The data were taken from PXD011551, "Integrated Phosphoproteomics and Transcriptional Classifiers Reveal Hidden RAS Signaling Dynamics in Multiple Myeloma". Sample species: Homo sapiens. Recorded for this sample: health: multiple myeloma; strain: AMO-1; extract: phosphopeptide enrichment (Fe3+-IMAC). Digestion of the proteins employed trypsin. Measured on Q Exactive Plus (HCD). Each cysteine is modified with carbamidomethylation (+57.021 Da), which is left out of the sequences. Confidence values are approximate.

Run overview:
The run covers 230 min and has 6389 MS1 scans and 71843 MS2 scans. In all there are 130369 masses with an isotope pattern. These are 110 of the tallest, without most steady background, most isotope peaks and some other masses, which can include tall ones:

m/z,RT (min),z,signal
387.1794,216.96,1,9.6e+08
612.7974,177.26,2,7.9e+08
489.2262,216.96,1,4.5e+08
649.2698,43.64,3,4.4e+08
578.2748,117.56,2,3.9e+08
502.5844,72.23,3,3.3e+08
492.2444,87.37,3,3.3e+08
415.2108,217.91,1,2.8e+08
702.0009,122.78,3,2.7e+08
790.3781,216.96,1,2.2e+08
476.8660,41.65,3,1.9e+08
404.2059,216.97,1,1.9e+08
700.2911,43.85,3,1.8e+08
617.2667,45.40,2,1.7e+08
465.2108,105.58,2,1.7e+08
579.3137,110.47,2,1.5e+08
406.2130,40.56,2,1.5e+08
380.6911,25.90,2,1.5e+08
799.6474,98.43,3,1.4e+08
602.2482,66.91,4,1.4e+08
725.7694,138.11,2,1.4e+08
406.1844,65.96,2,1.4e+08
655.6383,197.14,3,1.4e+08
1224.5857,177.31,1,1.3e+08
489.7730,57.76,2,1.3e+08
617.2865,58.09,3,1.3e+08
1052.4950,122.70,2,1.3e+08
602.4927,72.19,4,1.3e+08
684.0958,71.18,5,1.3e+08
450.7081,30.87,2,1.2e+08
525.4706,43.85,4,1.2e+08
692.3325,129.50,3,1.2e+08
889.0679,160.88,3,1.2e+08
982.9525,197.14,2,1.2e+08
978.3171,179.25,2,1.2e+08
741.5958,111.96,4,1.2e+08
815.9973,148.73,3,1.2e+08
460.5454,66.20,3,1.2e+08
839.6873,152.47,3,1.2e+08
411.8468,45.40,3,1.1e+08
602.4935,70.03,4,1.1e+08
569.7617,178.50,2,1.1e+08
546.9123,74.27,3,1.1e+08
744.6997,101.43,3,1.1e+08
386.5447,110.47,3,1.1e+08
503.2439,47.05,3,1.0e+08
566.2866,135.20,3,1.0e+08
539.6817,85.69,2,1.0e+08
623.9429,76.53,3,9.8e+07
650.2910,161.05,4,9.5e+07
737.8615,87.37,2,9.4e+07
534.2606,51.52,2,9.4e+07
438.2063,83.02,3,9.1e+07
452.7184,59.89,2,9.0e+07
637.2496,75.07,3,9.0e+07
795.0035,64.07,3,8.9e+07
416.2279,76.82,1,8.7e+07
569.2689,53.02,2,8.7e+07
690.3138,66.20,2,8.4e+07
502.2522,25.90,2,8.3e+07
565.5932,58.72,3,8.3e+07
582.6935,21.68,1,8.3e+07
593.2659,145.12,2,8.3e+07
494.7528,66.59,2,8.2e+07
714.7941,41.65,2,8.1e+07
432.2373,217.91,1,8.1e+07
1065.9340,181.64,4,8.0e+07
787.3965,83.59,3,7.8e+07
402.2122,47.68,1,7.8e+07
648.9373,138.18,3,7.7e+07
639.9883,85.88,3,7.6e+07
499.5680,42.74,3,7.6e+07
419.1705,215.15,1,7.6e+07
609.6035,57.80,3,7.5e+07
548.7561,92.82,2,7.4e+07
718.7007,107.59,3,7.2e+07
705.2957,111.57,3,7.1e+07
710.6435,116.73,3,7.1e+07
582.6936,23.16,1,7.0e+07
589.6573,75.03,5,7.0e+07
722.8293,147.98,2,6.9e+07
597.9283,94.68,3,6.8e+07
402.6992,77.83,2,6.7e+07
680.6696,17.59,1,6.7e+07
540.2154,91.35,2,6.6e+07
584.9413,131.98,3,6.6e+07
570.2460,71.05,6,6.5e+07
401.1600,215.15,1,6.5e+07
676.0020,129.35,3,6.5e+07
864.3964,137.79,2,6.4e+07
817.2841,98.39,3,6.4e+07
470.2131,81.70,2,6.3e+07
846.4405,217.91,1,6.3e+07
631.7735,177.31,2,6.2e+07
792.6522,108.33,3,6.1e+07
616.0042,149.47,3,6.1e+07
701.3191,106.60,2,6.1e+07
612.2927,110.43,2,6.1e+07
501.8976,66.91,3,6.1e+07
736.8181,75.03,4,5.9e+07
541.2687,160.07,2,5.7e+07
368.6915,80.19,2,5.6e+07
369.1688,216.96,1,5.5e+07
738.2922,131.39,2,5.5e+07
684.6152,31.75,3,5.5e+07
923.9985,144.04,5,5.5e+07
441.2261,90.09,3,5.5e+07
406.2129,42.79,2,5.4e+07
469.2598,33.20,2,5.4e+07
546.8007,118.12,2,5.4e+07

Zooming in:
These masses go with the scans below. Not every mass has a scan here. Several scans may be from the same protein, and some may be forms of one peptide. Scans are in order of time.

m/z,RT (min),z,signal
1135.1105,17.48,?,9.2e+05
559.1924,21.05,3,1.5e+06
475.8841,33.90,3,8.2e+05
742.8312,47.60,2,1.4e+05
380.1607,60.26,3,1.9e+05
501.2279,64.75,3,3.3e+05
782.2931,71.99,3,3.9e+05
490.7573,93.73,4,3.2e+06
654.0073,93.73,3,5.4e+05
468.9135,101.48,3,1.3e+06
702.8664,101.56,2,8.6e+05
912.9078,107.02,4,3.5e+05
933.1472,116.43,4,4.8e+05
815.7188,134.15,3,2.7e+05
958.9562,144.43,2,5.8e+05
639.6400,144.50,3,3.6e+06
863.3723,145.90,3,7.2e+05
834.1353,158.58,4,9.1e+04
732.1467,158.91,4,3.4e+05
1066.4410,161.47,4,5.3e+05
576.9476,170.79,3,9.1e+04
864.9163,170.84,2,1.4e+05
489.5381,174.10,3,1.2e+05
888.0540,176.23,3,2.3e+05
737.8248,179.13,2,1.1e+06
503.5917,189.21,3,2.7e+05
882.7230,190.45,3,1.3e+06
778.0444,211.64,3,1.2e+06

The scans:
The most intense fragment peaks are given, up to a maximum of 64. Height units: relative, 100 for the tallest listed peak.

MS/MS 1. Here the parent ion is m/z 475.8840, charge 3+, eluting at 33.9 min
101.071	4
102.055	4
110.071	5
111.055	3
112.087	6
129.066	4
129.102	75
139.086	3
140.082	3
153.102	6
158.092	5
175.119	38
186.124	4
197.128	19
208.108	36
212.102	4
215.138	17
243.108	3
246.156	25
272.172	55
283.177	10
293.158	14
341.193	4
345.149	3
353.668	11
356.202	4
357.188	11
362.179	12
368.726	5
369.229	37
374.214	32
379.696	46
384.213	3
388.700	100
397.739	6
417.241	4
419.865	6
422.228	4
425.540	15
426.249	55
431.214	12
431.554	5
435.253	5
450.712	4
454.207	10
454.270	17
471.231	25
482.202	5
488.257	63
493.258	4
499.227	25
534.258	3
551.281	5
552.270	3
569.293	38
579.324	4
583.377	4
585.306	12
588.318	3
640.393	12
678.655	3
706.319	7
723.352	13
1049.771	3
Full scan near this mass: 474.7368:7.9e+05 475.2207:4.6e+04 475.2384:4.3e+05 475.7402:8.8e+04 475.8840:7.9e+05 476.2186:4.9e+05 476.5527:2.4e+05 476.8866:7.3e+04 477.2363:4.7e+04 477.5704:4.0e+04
Shortlist:
- ELKTDSS(+79.97)PNQAR (weak, 40%)
- ELKTDS(+79.97)SPNQAR (very weak, 35%)
- ELKT(+79.97)DSSPNQAR (very weak, 20%)
Protein: Polypyrimidine tract-binding protein 1 (PTBP1, P26599)
Identified fragments (top candidate):
  101.07 immonium Q
  102.06 a1
  112.09 immonium R-NH3
  158.09 y1-NH3
  175.12 y1
  215.14 a2
  246.16 y2
  293.16 y5++
  356.20 y3-H2O
  357.19 y3-NH3
  374.21 y3
  454.27 b4-H2O
  471.23 y4-NH3
  488.26 y4
  569.29 b5-H2O
  585.31 y5

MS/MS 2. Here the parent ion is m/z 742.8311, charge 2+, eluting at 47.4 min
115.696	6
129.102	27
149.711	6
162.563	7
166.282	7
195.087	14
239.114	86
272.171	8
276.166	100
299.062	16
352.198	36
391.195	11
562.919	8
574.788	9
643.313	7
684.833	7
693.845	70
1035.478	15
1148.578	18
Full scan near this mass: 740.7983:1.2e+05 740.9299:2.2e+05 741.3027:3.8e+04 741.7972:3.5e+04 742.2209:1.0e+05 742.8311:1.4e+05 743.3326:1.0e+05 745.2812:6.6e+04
Shortlist:
- THLCSLS(+79.97)KSDTR (very weak, 30%)
- THLCS(+79.97)LSKSDTR (very weak, 30%)
- THLCSLSKS(+79.97)DTR (very weak, 25%)
Protein: Lck-interacting transmembrane adapter 1 (LIME1, Q9H400)
Identified fragments (top candidate):
  239.11 b2
  276.17 y2
  352.20 b3
  391.20 y3
  574.79 y10-H3PO4++
  643.31 y11-H3PO4++
  693.85 p-H3PO4++
  1035.48 y9-H3PO4
  1148.58 y10-H3PO4

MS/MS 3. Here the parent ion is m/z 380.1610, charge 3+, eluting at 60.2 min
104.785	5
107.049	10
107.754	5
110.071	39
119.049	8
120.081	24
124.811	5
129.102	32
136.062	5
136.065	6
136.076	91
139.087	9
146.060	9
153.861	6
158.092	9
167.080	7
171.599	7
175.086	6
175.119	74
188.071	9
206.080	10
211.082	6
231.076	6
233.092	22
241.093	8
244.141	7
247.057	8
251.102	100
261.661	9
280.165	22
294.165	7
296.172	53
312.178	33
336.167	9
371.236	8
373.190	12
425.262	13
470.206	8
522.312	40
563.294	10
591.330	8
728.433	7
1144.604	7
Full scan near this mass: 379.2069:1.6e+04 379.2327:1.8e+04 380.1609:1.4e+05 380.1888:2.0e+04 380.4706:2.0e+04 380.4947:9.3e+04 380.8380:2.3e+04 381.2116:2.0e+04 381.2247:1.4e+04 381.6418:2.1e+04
Shortlist:
- DYGNS(+79.97)PLHR (very strong, 98%)
Protein: Polypyrimidine tract-binding protein 1 (PTBP1, P26599)
Identified fragments:
  110.07 immonium H
  136.08 immonium Y
  158.09 y1-NH3
  175.12 y1
  251.10 a2
  261.66 y4++
  294.17 y2-H2O
  296.17 y5-H3PO4++
  312.18 y2
  425.26 y3
  522.31 y4
  591.33 y5-H3PO4

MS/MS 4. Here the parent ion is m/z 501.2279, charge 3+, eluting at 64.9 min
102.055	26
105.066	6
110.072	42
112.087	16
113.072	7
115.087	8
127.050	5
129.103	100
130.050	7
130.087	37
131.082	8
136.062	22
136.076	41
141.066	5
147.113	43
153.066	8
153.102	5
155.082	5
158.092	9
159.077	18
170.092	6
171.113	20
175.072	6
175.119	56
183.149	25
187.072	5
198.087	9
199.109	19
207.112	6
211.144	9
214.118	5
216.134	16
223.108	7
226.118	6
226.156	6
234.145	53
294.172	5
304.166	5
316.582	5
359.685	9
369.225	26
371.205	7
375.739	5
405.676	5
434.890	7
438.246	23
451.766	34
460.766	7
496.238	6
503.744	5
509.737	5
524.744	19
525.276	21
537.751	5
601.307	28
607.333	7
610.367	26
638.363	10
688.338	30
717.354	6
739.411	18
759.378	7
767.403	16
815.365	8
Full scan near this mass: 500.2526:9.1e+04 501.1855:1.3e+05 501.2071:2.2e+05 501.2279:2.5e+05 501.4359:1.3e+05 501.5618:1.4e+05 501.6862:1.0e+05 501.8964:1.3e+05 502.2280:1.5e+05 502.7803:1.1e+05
Shortlist:
- TPLTS(+79.97)ADEHVHSK (strong, 90%)
- TPLT(+79.97)SADEHVHSK (very weak, 5%)
Protein: Centrosomal protein of 170 kDa (CEP170, Q5SW79)
Identified fragments (top candidate):
  102.06 immonium E
  110.07 immonium H
  129.10 y1-H2O
  130.09 y1-NH3
  147.11 y1
  171.11 a2
  199.11 b2
  216.13 y2-H2O
  234.15 y2
  304.17 y5++
  359.69 y6-H2O++
  371.21 y3
  496.24 y9-H3PO4++
  607.33 y5

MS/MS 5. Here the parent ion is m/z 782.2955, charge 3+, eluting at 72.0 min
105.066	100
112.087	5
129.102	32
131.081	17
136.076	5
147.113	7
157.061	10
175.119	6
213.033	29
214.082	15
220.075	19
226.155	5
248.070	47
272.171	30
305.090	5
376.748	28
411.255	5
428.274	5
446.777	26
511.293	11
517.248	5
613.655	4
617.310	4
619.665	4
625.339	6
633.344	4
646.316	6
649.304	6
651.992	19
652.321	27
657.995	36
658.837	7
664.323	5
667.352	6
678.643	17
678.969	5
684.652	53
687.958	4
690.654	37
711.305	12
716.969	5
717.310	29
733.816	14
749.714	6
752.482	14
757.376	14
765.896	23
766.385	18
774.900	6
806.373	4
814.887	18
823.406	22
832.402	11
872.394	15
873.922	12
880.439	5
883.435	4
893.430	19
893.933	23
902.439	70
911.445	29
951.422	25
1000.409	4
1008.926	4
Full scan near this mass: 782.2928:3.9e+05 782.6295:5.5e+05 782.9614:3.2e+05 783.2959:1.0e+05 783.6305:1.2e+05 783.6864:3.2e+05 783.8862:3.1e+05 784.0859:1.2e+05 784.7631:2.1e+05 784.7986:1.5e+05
Shortlist:
- SCGTDS(+79.97)QS(+79.97)ENEAS(+79.97)PVKRPR (weak, 40%)
- SCGT(+79.97)DS(+79.97)QSENEAS(+79.97)PVKRPR (very weak, 30%)
- SCGT(+79.97)DSQS(+79.97)ENEAS(+79.97)PVKRPR (very weak, 20%)
Protein: AN1-type zinc finger protein 3 (ZFAND3, Q9H8U3)
Identified fragments (top candidate):
  112.09 immonium R-NH3
  175.12 y1
  220.08 a2
  248.07 b2
  272.17 y2
  305.09 b3
  376.75 y6++
  411.26 y7-H3PO4++
  428.27 y3
  446.78 y8-H3PO4++
  617.31 y10++
  752.48 y6
  1000.41 y17-H3PO4++

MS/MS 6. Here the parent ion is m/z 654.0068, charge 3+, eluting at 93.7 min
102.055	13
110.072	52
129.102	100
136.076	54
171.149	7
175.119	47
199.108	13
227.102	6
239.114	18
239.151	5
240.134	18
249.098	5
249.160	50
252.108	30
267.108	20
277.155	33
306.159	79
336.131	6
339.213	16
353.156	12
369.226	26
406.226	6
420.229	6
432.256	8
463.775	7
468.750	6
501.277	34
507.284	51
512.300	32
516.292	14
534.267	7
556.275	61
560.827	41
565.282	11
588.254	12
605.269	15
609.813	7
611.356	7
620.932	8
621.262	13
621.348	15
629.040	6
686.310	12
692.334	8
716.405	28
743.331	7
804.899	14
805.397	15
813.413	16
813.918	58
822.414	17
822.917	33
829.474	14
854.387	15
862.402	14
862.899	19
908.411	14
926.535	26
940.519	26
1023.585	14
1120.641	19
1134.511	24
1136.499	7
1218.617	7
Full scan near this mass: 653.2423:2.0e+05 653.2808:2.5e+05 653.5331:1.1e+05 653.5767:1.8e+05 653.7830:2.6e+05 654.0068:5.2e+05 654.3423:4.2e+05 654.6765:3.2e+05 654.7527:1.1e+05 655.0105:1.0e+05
Shortlist:
- LYINHTPPPLSKS(+79.97)KER (strong, 95%)
Protein: THO complex subunit 2 (THOC2, Q8NI27)
Identified fragments:
  102.06 immonium E
  110.07 immonium H
  136.08 immonium Y
  175.12 y1
  249.16 a2
  277.16 b2
  353.16 internal-NHT
  420.23 b7++
  432.26 y3
  463.78 y8-H3PO4++
  468.75 b8++
  501.28 y4-H3PO4
  512.30 y9-H3PO4++
  560.83 y10-H3PO4++
  609.81 y10++
  611.36 y11-H3PO4++
  621.35 p-H3PO4+++
  716.41 y6-H3PO4
  822.41 b7-NH3
  926.54 y8-H3PO4
  1023.59 y9-H3PO4
  1120.64 y10-H3PO4
  1218.62 y10

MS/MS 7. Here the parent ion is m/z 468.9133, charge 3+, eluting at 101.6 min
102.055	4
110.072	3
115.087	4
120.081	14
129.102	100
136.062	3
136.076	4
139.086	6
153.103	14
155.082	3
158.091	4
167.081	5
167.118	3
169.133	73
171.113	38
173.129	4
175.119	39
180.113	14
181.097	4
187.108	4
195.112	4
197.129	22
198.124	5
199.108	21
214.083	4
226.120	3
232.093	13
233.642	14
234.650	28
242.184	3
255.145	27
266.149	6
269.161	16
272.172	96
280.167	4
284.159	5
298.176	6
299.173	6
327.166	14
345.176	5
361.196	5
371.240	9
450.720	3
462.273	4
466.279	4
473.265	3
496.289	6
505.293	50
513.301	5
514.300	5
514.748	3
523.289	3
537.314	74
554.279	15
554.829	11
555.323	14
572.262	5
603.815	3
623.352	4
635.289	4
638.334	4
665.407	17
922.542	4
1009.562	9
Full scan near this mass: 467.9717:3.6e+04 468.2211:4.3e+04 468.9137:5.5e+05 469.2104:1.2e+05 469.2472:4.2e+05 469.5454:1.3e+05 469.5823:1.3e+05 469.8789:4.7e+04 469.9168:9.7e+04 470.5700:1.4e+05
Shortlist:
- TPVSGSLKS(+79.97)PVPR (very strong, 99%)
Protein: THO complex subunit 2 (THOC2, Q8NI27)
Identified fragments:
  158.09 y1-NH3
  169.13 internal-PV-CO
  171.11 a2
  175.12 y1
  181.10 b2-H2O
  187.11 internal-VS
  197.13 internal-PV
  199.11 b2
  214.08 internal-SGS-H2O
  232.09 internal-SGS
  234.65 y4++
  242.18 internal-LK
  255.15 y2-NH3
  266.15 internal-PVS-H2O
  269.16 y5-H3PO4++
  272.17 y2
  280.17 b3-H2O
  284.16 internal-PVS
  298.18 b3
  345.18 internal-SGSL
  371.24 y3
  505.29 y10-H3PO4++
  537.31 y5-H3PO4
  554.28 y10++
  554.83 y11-H3PO4++
  603.82 y11++
  635.29 y5
  665.41 y6-H3PO4
  922.54 y9-H3PO4

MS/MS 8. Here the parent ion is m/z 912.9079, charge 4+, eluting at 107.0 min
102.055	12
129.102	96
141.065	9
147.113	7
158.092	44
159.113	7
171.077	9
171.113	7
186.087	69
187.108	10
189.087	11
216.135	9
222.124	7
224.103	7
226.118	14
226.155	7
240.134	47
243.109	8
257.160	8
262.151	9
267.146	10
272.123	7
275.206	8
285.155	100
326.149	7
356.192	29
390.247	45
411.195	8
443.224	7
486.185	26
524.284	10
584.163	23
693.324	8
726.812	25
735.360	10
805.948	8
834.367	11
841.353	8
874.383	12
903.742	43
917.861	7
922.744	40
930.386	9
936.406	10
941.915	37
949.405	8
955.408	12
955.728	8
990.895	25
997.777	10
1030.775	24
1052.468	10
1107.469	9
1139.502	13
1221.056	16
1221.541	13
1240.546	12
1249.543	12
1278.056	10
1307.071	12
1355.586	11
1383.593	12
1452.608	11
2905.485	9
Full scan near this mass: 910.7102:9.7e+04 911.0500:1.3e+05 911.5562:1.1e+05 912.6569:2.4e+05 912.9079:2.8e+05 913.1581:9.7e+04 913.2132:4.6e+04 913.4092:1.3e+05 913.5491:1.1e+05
Shortlist:
- NAVASVQNGPGGGPSSSSIGSASKS(+79.97)DESSTEETDKSR with an M+1 precursor (strong, 95%)
Protein: THO complex subunit 2 (THOC2, Q8NI27)
Identified fragments:
  102.06 immonium E
  158.09 a2
  159.11 internal-SV-CO
  171.08 internal-ST-H2O
  171.11 internal-AV
  186.09 b2
  187.11 internal-SV
  189.09 internal-ST
  216.14 internal-SK
  243.11 internal-QN
  257.16 a3
  262.15 y2
  267.15 b3-H2O
  272.12 internal-PSS
  285.16 b3
  356.19 b4
  390.25 y3
  443.22 b5
  524.28 b6-H2O
  726.81 y13-H3PO4++
  735.36 y6
  834.37 y15-H3PO4++
  936.41 y28+++
  941.92 y18-H3PO4++
  955.41 y29+++
  990.90 y18++
  1052.47 y9
  1139.50 y10
  1221.06 y24-H3PO4++
  1249.54 y25-H3PO4++
  1278.06 y26-H3PO4++
  1355.59 y27++
  1383.59 y12
  1452.61 y13-H3PO4

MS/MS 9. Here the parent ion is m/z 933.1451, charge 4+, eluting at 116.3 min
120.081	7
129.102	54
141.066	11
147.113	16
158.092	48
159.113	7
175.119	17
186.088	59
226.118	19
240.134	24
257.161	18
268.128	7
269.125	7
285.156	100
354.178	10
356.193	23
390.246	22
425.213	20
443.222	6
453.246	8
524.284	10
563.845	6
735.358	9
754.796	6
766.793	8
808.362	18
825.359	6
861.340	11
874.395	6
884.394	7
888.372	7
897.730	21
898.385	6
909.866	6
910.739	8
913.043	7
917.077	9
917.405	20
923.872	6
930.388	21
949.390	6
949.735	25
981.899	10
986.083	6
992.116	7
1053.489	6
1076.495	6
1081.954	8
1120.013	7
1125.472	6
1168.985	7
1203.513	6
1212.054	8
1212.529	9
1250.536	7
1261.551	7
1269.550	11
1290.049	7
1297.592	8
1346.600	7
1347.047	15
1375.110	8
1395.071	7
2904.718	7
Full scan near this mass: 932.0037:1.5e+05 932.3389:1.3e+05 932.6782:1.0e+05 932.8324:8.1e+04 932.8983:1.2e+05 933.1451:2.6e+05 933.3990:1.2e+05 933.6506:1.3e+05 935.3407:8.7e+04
Shortlist:
- NAVASVQNGPGGGPSSSSIGSASKS(+79.97)DESS(+79.97)TEETDKSR with an M+2 precursor (very weak, 25%)
- NAVASVQNGPGGGPSSSSIGSASKS(+79.97)DES(+79.97)STEETDKSR with an M+2 precursor (very weak, 25%)
- NAVASVQNGPGGGPSSSSIGSASKS(+79.97)DESST(+79.97)EETDKSR with an M+2 precursor (very weak, 15%)
- NAVASVQNGPGGGPSSSSIGSASKSDES(+79.97)S(+79.97)TEETDKSR with an M+2 precursor (very weak, 5%)
Protein: THO complex subunit 2 (THOC2, Q8NI27), if the peptide is right
Identified fragments (top candidate):
  158.09 a2
  175.12 y1
  186.09 b2
  257.16 a3
  268.13 b3-NH3
  269.13 internal-NGP
  285.16 b3
  356.19 b4
  390.25 y3
  425.21 b5-H2O
  443.22 b5
  524.28 b6-H2O
  735.36 y6
  766.79 y13-H3PO4++
  909.87 y16-H3PO4++
  981.90 y18-H3PO4++
  1081.95 y20-H3PO4++
  1125.47 y21-H3PO4++
  1168.99 y22-H3PO4++
  1290.05 b28-NH3++

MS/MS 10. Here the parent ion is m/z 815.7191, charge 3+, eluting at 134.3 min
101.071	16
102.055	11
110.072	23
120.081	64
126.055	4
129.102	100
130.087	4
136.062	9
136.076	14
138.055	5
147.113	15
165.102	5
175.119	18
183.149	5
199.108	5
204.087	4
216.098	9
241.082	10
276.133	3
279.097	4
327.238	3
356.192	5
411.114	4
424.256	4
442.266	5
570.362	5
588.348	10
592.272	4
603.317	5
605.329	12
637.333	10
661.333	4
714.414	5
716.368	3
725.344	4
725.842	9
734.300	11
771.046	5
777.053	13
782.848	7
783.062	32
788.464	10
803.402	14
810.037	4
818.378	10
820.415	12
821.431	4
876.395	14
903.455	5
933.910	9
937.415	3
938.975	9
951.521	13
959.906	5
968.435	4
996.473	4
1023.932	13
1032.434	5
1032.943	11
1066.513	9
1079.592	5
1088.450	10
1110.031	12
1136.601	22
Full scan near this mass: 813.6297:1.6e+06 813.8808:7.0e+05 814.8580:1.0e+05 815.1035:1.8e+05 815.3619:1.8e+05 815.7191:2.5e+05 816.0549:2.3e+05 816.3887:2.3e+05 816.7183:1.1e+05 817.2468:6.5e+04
Shortlist:
- KSAS(+79.97)DASISSGTHGQYSILQTAR (strong, 85%)
- KS(+79.97)ASDASISSGTHGQYSILQTAR (very weak, 10%)
Protein: Synaptojanin-2 (SYNJ2, O15056)
Identified fragments (top candidate):
  101.07 immonium Q
  110.07 immonium H
  136.08 immonium Y
  165.10 y3-H2O++
  175.12 y1
  199.11 b2-NH3
  356.19 b4-H3PO4
  442.27 internal-SILQ
  588.35 y5
  637.33 y11++
  716.37 y13++
  783.06 p-H3PO4+++
  788.46 y7
  803.40 y15++
  810.04 p-NH3+++
  903.46 y17++
  938.98 y18++
  951.52 y8
  1066.51 y21-H3PO4++
  1079.59 y9
  1110.03 y22-H3PO4++
  1136.60 y10

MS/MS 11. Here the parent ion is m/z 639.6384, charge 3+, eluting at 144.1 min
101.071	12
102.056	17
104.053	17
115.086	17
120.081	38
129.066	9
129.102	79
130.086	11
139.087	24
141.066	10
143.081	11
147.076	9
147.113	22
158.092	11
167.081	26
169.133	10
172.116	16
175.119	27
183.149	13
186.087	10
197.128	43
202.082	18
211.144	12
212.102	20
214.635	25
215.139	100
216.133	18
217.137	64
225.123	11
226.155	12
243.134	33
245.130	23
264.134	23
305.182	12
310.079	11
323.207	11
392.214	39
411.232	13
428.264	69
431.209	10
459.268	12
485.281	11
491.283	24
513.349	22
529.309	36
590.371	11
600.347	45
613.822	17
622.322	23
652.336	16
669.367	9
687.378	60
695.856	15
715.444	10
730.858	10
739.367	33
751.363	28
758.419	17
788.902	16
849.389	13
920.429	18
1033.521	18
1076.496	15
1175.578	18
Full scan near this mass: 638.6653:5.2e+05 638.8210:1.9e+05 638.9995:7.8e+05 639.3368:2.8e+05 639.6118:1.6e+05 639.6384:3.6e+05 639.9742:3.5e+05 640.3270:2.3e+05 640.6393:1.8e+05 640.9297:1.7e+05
Shortlist:
- ELVSSKVS(+79.97)GAQEMVSSAK (very strong, 98%)
Protein: Perilipin-3 (PLIN3, O60664)
Identified fragments:
  101.07 immonium Q
  102.06 a1
  104.05 immonium M
  129.10 y1-H2O
  130.09 y1-NH3
  147.11 y1
  215.14 a2
  225.12 b2-H2O
  243.13 b2
  305.18 y3
  392.21 y4
  431.21 y8-H2O++
  491.28 y5
  622.32 y6
  652.34 y13-H3PO4++
  695.86 y14-H3PO4++
  739.37 y15-H3PO4++
  751.36 y7
  788.90 y16-H3PO4++
  1076.50 y11-H3PO4
  1175.58 y12-H3PO4

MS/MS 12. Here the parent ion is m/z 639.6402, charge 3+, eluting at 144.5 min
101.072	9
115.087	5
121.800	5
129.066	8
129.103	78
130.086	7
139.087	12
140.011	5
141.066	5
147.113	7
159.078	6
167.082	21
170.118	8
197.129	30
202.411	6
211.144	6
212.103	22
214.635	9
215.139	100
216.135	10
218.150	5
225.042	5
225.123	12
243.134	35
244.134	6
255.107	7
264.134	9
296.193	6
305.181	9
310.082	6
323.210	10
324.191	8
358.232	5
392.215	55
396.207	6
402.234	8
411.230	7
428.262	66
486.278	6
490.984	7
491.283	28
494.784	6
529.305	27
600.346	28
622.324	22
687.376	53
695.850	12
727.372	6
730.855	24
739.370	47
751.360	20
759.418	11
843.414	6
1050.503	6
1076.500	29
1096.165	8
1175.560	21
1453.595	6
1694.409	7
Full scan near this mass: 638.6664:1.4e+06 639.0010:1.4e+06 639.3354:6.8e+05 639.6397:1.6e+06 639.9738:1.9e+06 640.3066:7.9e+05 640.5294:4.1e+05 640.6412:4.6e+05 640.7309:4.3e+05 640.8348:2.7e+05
The same precursor as scan 11 and at about the same time. Shared peaks include that scan's b2, y1, y3, y4, y5, y6 and y7.
Shortlist:
- ELVSSKVS(+79.97)GAQEMVSSAK (strong, 90%)
- ELVSS(+79.97)KVSGAQEMVSSAK (very weak, 5%)
Protein: Perilipin-3 (PLIN3, O60664)
Identified fragments (top candidate):
  101.07 immonium Q
  129.07 internal-GA
  129.10 y1-H2O
  130.09 y1-NH3
  141.07 internal-SA-H2O
  147.11 y1
  159.08 internal-SA
  215.14 a2
  216.14 internal-SK
  218.15 y2
  225.12 b2-H2O
  243.13 b2
  305.18 y3
  324.19 b3-H2O
  392.22 y4
  402.23 internal-VSSK
  491.28 y5
  622.32 y6
  695.85 y14-H3PO4++
  739.37 y15-H3PO4++
  751.36 y7
  1076.50 y11-H3PO4

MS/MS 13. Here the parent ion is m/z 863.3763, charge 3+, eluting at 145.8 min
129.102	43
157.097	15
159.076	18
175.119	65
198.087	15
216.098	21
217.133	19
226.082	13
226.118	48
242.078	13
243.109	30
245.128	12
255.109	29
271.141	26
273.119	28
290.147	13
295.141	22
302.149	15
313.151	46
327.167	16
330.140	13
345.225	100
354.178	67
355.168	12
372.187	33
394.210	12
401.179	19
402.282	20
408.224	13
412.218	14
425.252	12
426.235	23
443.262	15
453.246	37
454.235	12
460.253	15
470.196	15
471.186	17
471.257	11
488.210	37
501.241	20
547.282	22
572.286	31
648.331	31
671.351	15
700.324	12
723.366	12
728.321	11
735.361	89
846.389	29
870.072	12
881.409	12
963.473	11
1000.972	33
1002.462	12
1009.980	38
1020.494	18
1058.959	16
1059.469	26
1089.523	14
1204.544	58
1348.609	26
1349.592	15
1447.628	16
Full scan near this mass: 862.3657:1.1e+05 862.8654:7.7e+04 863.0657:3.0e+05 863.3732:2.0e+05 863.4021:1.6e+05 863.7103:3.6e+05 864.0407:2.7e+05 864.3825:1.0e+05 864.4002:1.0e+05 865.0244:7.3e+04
Shortlist:
- SANQSPQSVGSSGVDS(+79.97)GVESTSDGLR (very strong, 98%)
Protein: Phosphatidate phosphatase LPIN1 (LPIN1, Q14693)
Identified fragments:
  129.10 internal-VG-CO
  157.10 internal-VG
  159.08 b2
  175.12 y1
  198.09 internal-QS-H2O
  216.10 internal-QS
  226.12 internal-PQ
  243.11 internal-NQ
  255.11 b3-H2O
  273.12 b3
  295.14 internal-QSP-H2O
  313.15 internal-QSP
  330.14 internal-NQS
  345.23 y3
  372.19 internal-QSVG
  401.18 b4
  412.22 internal-PQSV
  460.25 y4
  470.20 b5-H2O
  471.19 b5-NH3
  488.21 b5
  547.28 y5
  648.33 y6
  735.36 y7
  846.39 y8-H2O
  881.41 b9-H2O
  963.47 y9
  1020.49 y10
  1089.52 y11-H3PO4
  1204.54 y12-H3PO4

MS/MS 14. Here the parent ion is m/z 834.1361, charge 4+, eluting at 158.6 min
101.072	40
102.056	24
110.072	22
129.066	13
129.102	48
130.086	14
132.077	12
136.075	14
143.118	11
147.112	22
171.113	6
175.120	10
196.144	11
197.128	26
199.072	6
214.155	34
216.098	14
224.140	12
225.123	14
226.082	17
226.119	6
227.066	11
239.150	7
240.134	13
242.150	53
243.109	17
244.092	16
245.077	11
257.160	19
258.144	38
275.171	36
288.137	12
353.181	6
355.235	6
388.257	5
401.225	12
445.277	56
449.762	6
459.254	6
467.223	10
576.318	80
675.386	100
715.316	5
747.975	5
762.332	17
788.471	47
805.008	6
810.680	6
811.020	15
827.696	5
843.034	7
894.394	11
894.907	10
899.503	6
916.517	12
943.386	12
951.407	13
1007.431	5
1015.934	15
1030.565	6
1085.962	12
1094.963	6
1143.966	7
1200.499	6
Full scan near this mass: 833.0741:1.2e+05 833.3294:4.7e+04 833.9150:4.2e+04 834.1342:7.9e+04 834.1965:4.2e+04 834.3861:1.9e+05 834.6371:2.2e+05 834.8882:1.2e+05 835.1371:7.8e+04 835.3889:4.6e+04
Shortlist:
- QLQDKLNES(+79.97)DEQHQENEGTNQLVMGIQK (moderate, 80%)
- QLQDKLNESDEQHQENEGT(+79.97)NQLVMGIQK (very weak, 10%)
Protein: Transcription initiation factor TFIID subunit 7 (TAF7, Q15545)
Identified fragments (top candidate):
  101.07 a1
  102.06 immonium E
  110.07 immonium H
  129.10 y1-H2O
  130.09 y1-NH3
  143.12 internal-GI-CO
  147.11 y1
  171.11 internal-GI
  214.16 a2
  216.10 internal-TN
  224.14 b2-H2O
  225.12 b2-NH3
  227.07 internal-DE-H2O
  242.15 b2
  243.11 internal-NQ
  244.09 internal-QD
  245.08 internal-DE
  257.16 y2-H2O
  258.14 y2-NH3
  275.17 y2
  288.14 internal-VMG
  353.18 b3-NH3
  388.26 y3
  401.23 internal-LVMG
  445.28 y4
  467.22 b4-H2O
  576.32 y5
  675.39 y6
  788.47 y7
  899.50 y8-NH3
  943.39 b15-NH3++
  1030.57 y9
  1143.97 b19-NH3++
  1200.50 b20-H2O++

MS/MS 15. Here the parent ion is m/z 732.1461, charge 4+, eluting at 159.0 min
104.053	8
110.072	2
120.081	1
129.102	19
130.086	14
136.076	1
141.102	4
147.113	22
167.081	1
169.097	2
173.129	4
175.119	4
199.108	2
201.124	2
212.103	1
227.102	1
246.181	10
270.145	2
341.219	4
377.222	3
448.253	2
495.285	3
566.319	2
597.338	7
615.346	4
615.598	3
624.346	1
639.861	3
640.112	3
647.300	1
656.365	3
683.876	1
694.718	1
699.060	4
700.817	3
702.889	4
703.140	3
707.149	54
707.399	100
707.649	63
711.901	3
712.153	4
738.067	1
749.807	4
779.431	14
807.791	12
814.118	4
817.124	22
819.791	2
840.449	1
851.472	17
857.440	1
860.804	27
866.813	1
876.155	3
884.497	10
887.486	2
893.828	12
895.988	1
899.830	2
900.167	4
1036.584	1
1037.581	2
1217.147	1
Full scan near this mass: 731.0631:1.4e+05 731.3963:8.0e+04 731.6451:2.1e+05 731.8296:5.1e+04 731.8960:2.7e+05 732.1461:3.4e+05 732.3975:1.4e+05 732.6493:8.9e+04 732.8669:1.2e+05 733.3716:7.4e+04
Shortlist:
- SLS(+79.97)VPNRPRPPQPPQRPPPPTGLMVK with an M+2 precursor (moderate, 80%)
- S(+79.97)LSVPNRPRPPQPPQRPPPPTGLMVK with an M+2 precursor (very weak, 5%)
Protein: Synaptojanin-2 (SYNJ2, O15056)
Identified fragments (top candidate):
  104.05 immonium M
  129.10 y1-H2O
  130.09 y1-NH3
  147.11 y1
  173.13 a2
  201.12 b2
  246.18 y2
  270.15 b3-H3PO4
  377.22 y3
  495.29 b9-H3PO4++
  639.86 y23++++
  640.11 y23++++ 13C
  656.37 b12-H3PO4++
  707.15 p-H3PO4++++
  707.40 p-H3PO4++++ 13C
  707.65 p-H3PO4++++ 13C2
  819.79 y22+++
  857.44 b15-H2O++
  1036.58 y10
  1037.58 y10 13C

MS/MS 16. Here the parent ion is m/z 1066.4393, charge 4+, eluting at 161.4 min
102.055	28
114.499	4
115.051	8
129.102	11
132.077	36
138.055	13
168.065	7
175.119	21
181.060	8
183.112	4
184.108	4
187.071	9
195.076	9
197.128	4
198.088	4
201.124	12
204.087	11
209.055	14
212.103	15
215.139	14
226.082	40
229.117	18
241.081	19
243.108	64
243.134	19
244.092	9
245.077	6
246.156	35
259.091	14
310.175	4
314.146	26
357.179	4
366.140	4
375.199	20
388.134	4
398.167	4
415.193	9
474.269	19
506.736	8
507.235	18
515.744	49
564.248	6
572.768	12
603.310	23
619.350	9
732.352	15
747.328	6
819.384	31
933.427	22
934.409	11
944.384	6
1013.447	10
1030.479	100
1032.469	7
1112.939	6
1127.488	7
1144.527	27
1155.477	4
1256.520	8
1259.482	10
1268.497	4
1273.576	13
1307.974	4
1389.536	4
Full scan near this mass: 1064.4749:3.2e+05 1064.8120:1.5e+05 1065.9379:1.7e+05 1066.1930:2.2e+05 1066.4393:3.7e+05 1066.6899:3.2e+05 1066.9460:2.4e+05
Shortlist:
- NQATSATS(+79.97)EKDNDDDQS(+79.97)DKGTYTIELENPNSEEVEAR with an M+2 precursor (very weak, 10%)
- NQATSATS(+79.97)EKDNDDDQSDKGTYT(+79.97)IELENPNSEEVEAR with an M+2 precursor (very weak, 5%)
- NQATS(+79.97)ATSEKDNDDDQS(+79.97)DKGTYTIELENPNSEEVEAR with an M+2 precursor (very weak, 5%)
- NQATSAT(+79.97)SEKDNDDDQS(+79.97)DKGTYTIELENPNSEEVEAR with an M+2 precursor (very weak, 5%)
Protein: Centrosomal protein of 170 kDa (CEP170, Q5SW79), if the peptide is right
Identified fragments (top candidate):
  102.06 immonium E
  175.12 y1
  184.11 internal-NP-CO
  197.13 internal-TI-H2O
  201.12 internal-EV-CO
  212.10 internal-NP
  215.14 internal-TI
  226.08 b2-NH3
  229.12 internal-EV
  241.08 internal-EE-H2O
  243.11 b2
  243.13 internal-IE
  244.09 internal-DQ
  246.16 y2
  259.09 internal-EE
  314.15 b3
  357.18 internal-LEN
  375.20 y3
  398.17 b4-NH3
  415.19 b4
  474.27 y4
  506.74 y9-H2O++
  507.24 y9-NH3++
  515.74 y9++
  564.25 y10-NH3++
  572.77 y10++
  603.31 y5
  732.35 y6
  819.38 y7
  933.43 y8
  1013.45 y9-NH3
  1030.48 y9
  1127.49 y10-NH3
  1144.53 y10
  1273.58 y11
  1307.97 b23-H2O++

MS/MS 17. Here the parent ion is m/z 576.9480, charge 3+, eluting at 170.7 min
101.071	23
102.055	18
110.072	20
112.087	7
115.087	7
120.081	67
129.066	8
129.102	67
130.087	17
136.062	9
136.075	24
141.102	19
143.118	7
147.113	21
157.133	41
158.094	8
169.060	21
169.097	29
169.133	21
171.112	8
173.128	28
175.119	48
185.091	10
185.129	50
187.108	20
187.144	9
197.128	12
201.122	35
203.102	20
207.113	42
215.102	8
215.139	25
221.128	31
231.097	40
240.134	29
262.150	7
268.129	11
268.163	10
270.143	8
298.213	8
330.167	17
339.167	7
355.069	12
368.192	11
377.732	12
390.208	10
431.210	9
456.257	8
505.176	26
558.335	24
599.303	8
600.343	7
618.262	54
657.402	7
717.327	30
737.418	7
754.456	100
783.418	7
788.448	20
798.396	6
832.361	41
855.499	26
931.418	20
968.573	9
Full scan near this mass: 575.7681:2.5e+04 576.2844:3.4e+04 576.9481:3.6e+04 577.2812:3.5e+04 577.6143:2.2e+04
Shortlist:
- TEVTPAAQVDVLY(+79.97)SR (very strong, 99%)
Protein: Lck-interacting transmembrane adapter 1 (LIME1, Q9H400)
Identified fragments:
  101.07 immonium Q
  102.06 immonium E
  112.09 immonium R-NH3
  136.08 immonium Y
  158.09 y1-NH3
  175.12 y1
  203.10 a2
  231.10 b2
  240.13 internal-PAA
  262.15 y2
  270.14 internal-TPA
  330.17 b3
  368.19 internal-PAAQ
  431.21 b4
  505.18 y3
  599.30 b6
  618.26 y4
  717.33 y5
  798.40 b8
  832.36 y6
  931.42 y7

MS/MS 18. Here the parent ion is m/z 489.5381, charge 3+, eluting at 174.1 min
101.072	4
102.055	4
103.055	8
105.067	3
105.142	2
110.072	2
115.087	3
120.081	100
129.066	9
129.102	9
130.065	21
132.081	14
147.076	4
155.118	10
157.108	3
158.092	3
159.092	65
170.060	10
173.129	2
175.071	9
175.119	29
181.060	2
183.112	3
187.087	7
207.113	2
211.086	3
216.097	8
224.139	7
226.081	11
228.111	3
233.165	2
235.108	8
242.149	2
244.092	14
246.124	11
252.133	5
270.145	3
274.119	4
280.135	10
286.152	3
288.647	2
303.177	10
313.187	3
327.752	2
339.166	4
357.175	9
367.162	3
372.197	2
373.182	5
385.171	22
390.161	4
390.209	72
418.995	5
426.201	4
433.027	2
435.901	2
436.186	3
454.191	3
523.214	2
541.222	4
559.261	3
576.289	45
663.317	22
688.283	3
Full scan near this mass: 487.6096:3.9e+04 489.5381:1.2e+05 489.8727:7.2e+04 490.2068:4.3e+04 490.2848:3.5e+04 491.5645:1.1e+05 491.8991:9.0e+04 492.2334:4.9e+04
Shortlist:
- SSS(+79.97)LSDFSWSQR (weak, 60%)
- SSSLS(+79.97)DFSWSQR (very weak, 35%)
Protein: Cytohesin-interacting protein (CYTIP, O60759)
Identified fragments (top candidate):
  101.07 immonium Q
  120.08 immonium F
  147.08 a2
  157.11 y1-H2O
  158.09 y1-NH3
  159.09 immonium W
  175.07 b2
  175.12 y1
  207.11 internal-FS-CO
  216.10 internal-SQ
  235.11 internal-FS
  244.09 b3-H3PO4
  246.12 internal-SW-CO
  274.12 internal-SW
  280.14 y4-NH3++
  286.15 y2-NH3
  288.65 y4++
  303.18 y2
  357.18 b4-H3PO4
  372.20 y3-H2O
  373.18 y3-NH3
  390.21 y3
  559.26 y4-NH3
  576.29 y4
  663.32 y5

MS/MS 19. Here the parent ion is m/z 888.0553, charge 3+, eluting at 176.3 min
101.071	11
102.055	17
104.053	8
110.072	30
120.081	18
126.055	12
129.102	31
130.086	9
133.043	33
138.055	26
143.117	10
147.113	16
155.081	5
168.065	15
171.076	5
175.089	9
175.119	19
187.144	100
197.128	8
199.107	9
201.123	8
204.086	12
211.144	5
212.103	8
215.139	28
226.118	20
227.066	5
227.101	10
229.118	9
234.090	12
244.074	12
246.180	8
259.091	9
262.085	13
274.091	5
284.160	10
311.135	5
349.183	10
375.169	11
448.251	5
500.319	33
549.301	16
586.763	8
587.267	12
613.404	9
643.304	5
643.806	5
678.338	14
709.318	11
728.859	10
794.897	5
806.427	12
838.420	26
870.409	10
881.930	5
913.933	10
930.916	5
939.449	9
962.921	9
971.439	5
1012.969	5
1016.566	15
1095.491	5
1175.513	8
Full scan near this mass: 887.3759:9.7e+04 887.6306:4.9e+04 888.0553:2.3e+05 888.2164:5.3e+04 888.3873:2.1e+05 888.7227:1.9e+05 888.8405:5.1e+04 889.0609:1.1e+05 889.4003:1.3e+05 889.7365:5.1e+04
Shortlist:
- TICTFDSSGFESM(+15.99)S(+79.97)PIKETVSSR (moderate, 75%)
- TICTFDSSGFES(+79.97)M(+15.99)SPIKETVSSR (very weak, 15%)
Protein: Cell division cycle-associated protein 2 (CDCA2, Q69YH5)
Identified fragments (top candidate):
  102.06 immonium E
  104.05 immonium M
  120.08 immonium F
  133.04 immonium C(cam)
  175.12 y1
  187.14 a2
  197.13 b2-H2O
  215.14 b2
  349.18 y3
  375.17 b3
  448.25 y4
  549.30 y5
  678.34 y6
  709.32 y12++
  806.43 y7
  870.41 y16-H3PO4++
  913.93 y17-H3PO4++
  930.92 y17-CH4SO++
  962.92 y17++
  971.44 y18-H3PO4++
  1016.57 y9
  1095.49 y20-H3PO4++
  1175.51 y21-H3PO4++

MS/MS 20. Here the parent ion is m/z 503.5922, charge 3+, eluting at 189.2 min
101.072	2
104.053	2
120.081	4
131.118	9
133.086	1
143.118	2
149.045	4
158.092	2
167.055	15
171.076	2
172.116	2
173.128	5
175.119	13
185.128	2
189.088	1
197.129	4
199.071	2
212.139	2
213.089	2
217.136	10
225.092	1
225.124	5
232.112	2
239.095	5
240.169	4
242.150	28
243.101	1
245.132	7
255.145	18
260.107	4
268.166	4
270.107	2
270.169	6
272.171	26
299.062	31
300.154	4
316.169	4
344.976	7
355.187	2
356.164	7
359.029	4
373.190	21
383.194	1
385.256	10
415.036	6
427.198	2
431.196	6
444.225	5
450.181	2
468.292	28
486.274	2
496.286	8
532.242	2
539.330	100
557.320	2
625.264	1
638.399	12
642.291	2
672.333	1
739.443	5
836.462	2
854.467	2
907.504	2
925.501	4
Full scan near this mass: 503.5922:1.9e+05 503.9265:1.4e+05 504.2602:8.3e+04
Shortlist:
- IQMLADTVAT(+79.97)LPR (very strong, 99%)
Protein: Cytohesin-interacting protein (CYTIP, O60759)
Identified fragments:
  101.07 immonium Q
  104.05 immonium M
  158.09 y1-NH3
  175.12 y1
  185.13 internal-LA
  217.14 internal-ML-CO
  225.12 b2-NH3
  232.11 internal-QM-CO
  242.15 b2
  245.13 internal-ML
  255.15 y2-NH3
  260.11 internal-QM
  270.17 y5-H3PO4++
  272.17 y2
  300.15 internal-LAD
  316.17 internal-MLA
  356.16 b3-NH3
  373.19 b3
  385.26 y3
  431.20 internal-MLAD
  444.23 internal-QMLA
  468.29 y4-H3PO4
  486.27 b4
  539.33 y5-H3PO4
  638.40 y6-H3PO4
  672.33 b6
  739.44 y7-H3PO4
  854.47 y8-H3PO4
  925.50 y9-H3PO4

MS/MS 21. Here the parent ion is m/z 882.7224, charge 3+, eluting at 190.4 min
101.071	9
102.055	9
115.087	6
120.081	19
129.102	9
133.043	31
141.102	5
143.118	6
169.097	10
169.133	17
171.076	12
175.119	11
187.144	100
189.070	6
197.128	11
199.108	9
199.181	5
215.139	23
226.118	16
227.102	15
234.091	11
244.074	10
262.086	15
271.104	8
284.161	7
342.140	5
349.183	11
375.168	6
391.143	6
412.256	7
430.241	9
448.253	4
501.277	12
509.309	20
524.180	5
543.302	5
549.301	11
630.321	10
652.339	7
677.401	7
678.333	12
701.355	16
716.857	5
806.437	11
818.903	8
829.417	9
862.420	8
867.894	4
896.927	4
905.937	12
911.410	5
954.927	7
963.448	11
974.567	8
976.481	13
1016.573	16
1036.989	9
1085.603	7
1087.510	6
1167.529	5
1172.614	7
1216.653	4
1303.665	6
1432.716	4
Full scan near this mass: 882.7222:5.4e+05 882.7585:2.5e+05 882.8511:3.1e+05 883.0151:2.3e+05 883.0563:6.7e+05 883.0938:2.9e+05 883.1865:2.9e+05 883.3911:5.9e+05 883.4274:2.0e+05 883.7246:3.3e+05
Shortlist:
- TICTFDSSGFESMS(+79.97)PIKETVSSR (very strong, 99%)
Protein: Cell division cycle-associated protein 2 (CDCA2, Q69YH5)
Identified fragments:
  102.06 immonium E
  120.08 immonium F
  133.04 immonium C(cam)
  175.12 y1
  187.14 a2
  197.13 b2-H2O
  215.14 b2
  234.09 internal-CT-CO
  244.07 internal-CT-H2O
  262.09 internal-CT
  349.18 y3
  375.17 b3
  430.24 y4-H2O
  448.25 y4
  524.18 internal-CTFD
  543.30 y10-H3PO4++
  549.30 y5
  652.34 y12-H3PO4++
  716.86 y13-H3PO4++
  806.44 y7
  818.90 y15-H3PO4++
  862.42 y16-H3PO4++
  867.89 y15++
  905.94 y17-H3PO4++
  911.41 y16++
  954.93 y17++
  963.45 y18-H3PO4++
  1016.57 y9
  1036.99 y19-H3PO4++
  1085.60 y10-H3PO4
  1087.51 y20-H3PO4++
  1167.53 y21-H3PO4++
  1303.67 y12-H3PO4
  1432.72 y13-H3PO4

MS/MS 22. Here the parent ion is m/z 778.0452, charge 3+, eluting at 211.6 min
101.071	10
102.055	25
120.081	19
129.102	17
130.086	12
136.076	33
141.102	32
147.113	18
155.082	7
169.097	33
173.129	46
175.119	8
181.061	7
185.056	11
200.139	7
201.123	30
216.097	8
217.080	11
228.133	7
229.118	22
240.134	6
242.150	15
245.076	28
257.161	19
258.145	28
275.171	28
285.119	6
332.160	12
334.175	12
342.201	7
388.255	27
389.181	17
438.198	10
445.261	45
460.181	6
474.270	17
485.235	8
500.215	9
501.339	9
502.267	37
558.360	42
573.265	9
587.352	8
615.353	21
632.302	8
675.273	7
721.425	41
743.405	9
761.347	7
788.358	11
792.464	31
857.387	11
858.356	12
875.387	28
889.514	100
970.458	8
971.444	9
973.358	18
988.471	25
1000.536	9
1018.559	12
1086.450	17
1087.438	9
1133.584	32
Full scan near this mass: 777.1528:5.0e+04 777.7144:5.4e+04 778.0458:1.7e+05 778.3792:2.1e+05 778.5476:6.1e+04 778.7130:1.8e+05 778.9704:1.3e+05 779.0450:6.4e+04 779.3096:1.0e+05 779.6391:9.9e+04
Shortlist:
- SLSQS(+79.97)FENLLDEPAYGLIQK (weak, 60%)
- SLS(+79.97)QSFENLLDEPAYGLIQK (very weak, 35%)
Protein: Isoform 2 of TBC1 domain family member 15 (TBC1D15, Q8TC07-2) (or a close relative)
Identified fragments (top candidate):
  101.07 immonium Q
  102.06 immonium E
  120.08 immonium F
  129.10 y1-H2O
  130.09 y1-NH3
  136.08 immonium Y
  141.10 internal-PA-CO
  147.11 y1
  169.10 internal-PA
  173.13 a2
  200.14 internal-NL-CO
  201.12 b2
  216.10 internal-SQ
  217.08 internal-DE-CO
  228.13 internal-NL
  229.12 internal-LD
  242.15 internal-IQ
  245.08 internal-DE
  257.16 y2-H2O
  258.15 y2-NH3
  275.17 y2
  332.16 internal-PAY
  334.18 internal-YGL
  342.20 internal-LLD
  388.26 y3
  389.18 internal-PAYG
  445.26 y8++
  485.24 b5-H3PO4
  501.34 y4
  502.27 internal-PAYGL
  558.36 y5
  615.35 internal-PAYGLI
  632.30 b6-H3PO4
  721.43 y6
  761.35 b7-H3PO4
  792.46 y7
  875.39 b8-H3PO4
  889.51 y8
  973.36 b8
  988.47 b9-H3PO4
  1018.56 y9
  1086.45 b9
  1133.58 y10

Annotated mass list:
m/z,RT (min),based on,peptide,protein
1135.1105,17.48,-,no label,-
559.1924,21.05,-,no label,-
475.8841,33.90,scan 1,ELKTDSS(+79.97)PNQAR (site uncertain),PTBP1
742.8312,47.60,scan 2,THLCSLS(+79.97)KSDTR (site uncertain),LIME1
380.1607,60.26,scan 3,DYGNS(+79.97)PLHR,PTBP1
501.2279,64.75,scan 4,TPLTS(+79.97)ADEHVHSK (site uncertain),CEP170
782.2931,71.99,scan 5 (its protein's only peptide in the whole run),SCGTDS(+79.97)QS(+79.97)ENEAS(+79.97)PVKRPR (site uncertain),ZFAND3 (rests on one peptide)
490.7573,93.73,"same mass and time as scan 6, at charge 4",LYINHTPPPLSKS(+79.97)KER,THOC2
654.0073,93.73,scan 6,LYINHTPPPLSKS(+79.97)KER,THOC2
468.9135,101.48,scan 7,TPVSGSLKS(+79.97)PVPR,THOC2
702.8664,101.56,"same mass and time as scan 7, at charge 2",TPVSGSLKS(+79.97)PVPR,THOC2
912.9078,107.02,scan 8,NAVASVQNGPGGGPSSSSIGSASKS(+79.97)DESSTEETDKSR with an M+1 precursor,THOC2
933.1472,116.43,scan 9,NAVASVQNGPGGGPSSSSIGSASKS(+79.97)DESS(+79.97)TEETDKSR with an M+2 precursor (only a guess),"THOC2, if the peptide is right"
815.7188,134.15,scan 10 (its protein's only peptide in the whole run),KSAS(+79.97)DASISSGTHGQYSILQTAR (site uncertain),SYNJ2 (rests on one peptide)
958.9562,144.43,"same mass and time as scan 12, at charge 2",ELVSSKVS(+79.97)GAQEMVSSAK (site uncertain),PLIN3
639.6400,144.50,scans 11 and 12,ELVSSKVS(+79.97)GAQEMVSSAK,PLIN3
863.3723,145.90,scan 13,SANQSPQSVGSSGVDS(+79.97)GVESTSDGLR,LPIN1
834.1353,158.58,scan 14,QLQDKLNES(+79.97)DEQHQENEGTNQLVMGIQK (site uncertain),TAF7
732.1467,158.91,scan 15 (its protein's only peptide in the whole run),SLS(+79.97)VPNRPRPPQPPQRPPPPTGLMVK with an M+2 precursor (site uncertain),SYNJ2 (rests on one peptide)
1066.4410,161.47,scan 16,NQATSATS(+79.97)EKDNDDDQS(+79.97)DKGTYTIELENPNSEEVEAR with an M+2 precursor (only a guess),"CEP170, if the peptide is right"
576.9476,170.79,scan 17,TEVTPAAQVDVLY(+79.97)SR,LIME1
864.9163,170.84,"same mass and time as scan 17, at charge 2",TEVTPAAQVDVLY(+79.97)SR,LIME1
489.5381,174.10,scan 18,SSS(+79.97)LSDFSWSQR (site uncertain),CYTIP
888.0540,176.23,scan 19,TICTFDSSGFESM(+15.99)S(+79.97)PIKETVSSR (site uncertain),CDCA2
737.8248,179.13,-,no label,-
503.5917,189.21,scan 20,IQMLADTVAT(+79.97)LPR,CYTIP
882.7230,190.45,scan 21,TICTFDSSGFESMS(+79.97)PIKETVSSR,CDCA2
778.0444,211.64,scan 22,SLSQS(+79.97)FENLLDEPAYGLIQK (site uncertain),TBC1D15 (or a close relative)

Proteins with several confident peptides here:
- Scans 1 and 3: 2 peptides of Polypyrimidine tract-binding protein 1 (PTBP1, P26599). These scans cover residues 135-146 and 455-463 of its 557 residues.
- Scans 2 and 17: 2 peptides of Lck-interacting transmembrane adapter 1 (LIME1, Q9H400). These scans cover residues 66-77 and 188-202 of its 295 residues.
- Scans 6, 7 and 8: 3 peptides of THO complex subunit 2 (THOC2, Q8NI27). These scans cover residues 1195-1231, 1385-1397 and 1438-1453 of its 1593 residues. Scan 9 may belong here too.
- Scans 10 and 15: 2 peptides of Synaptojanin-2 (SYNJ2, O15056). These scans cover residues 1095-1143 of its 1496 residues.
- Scans 18 and 20: 2 peptides of Cytohesin-interacting protein (CYTIP, O60759). These scans cover residues 42-54 and 64-75 of its 359 residues.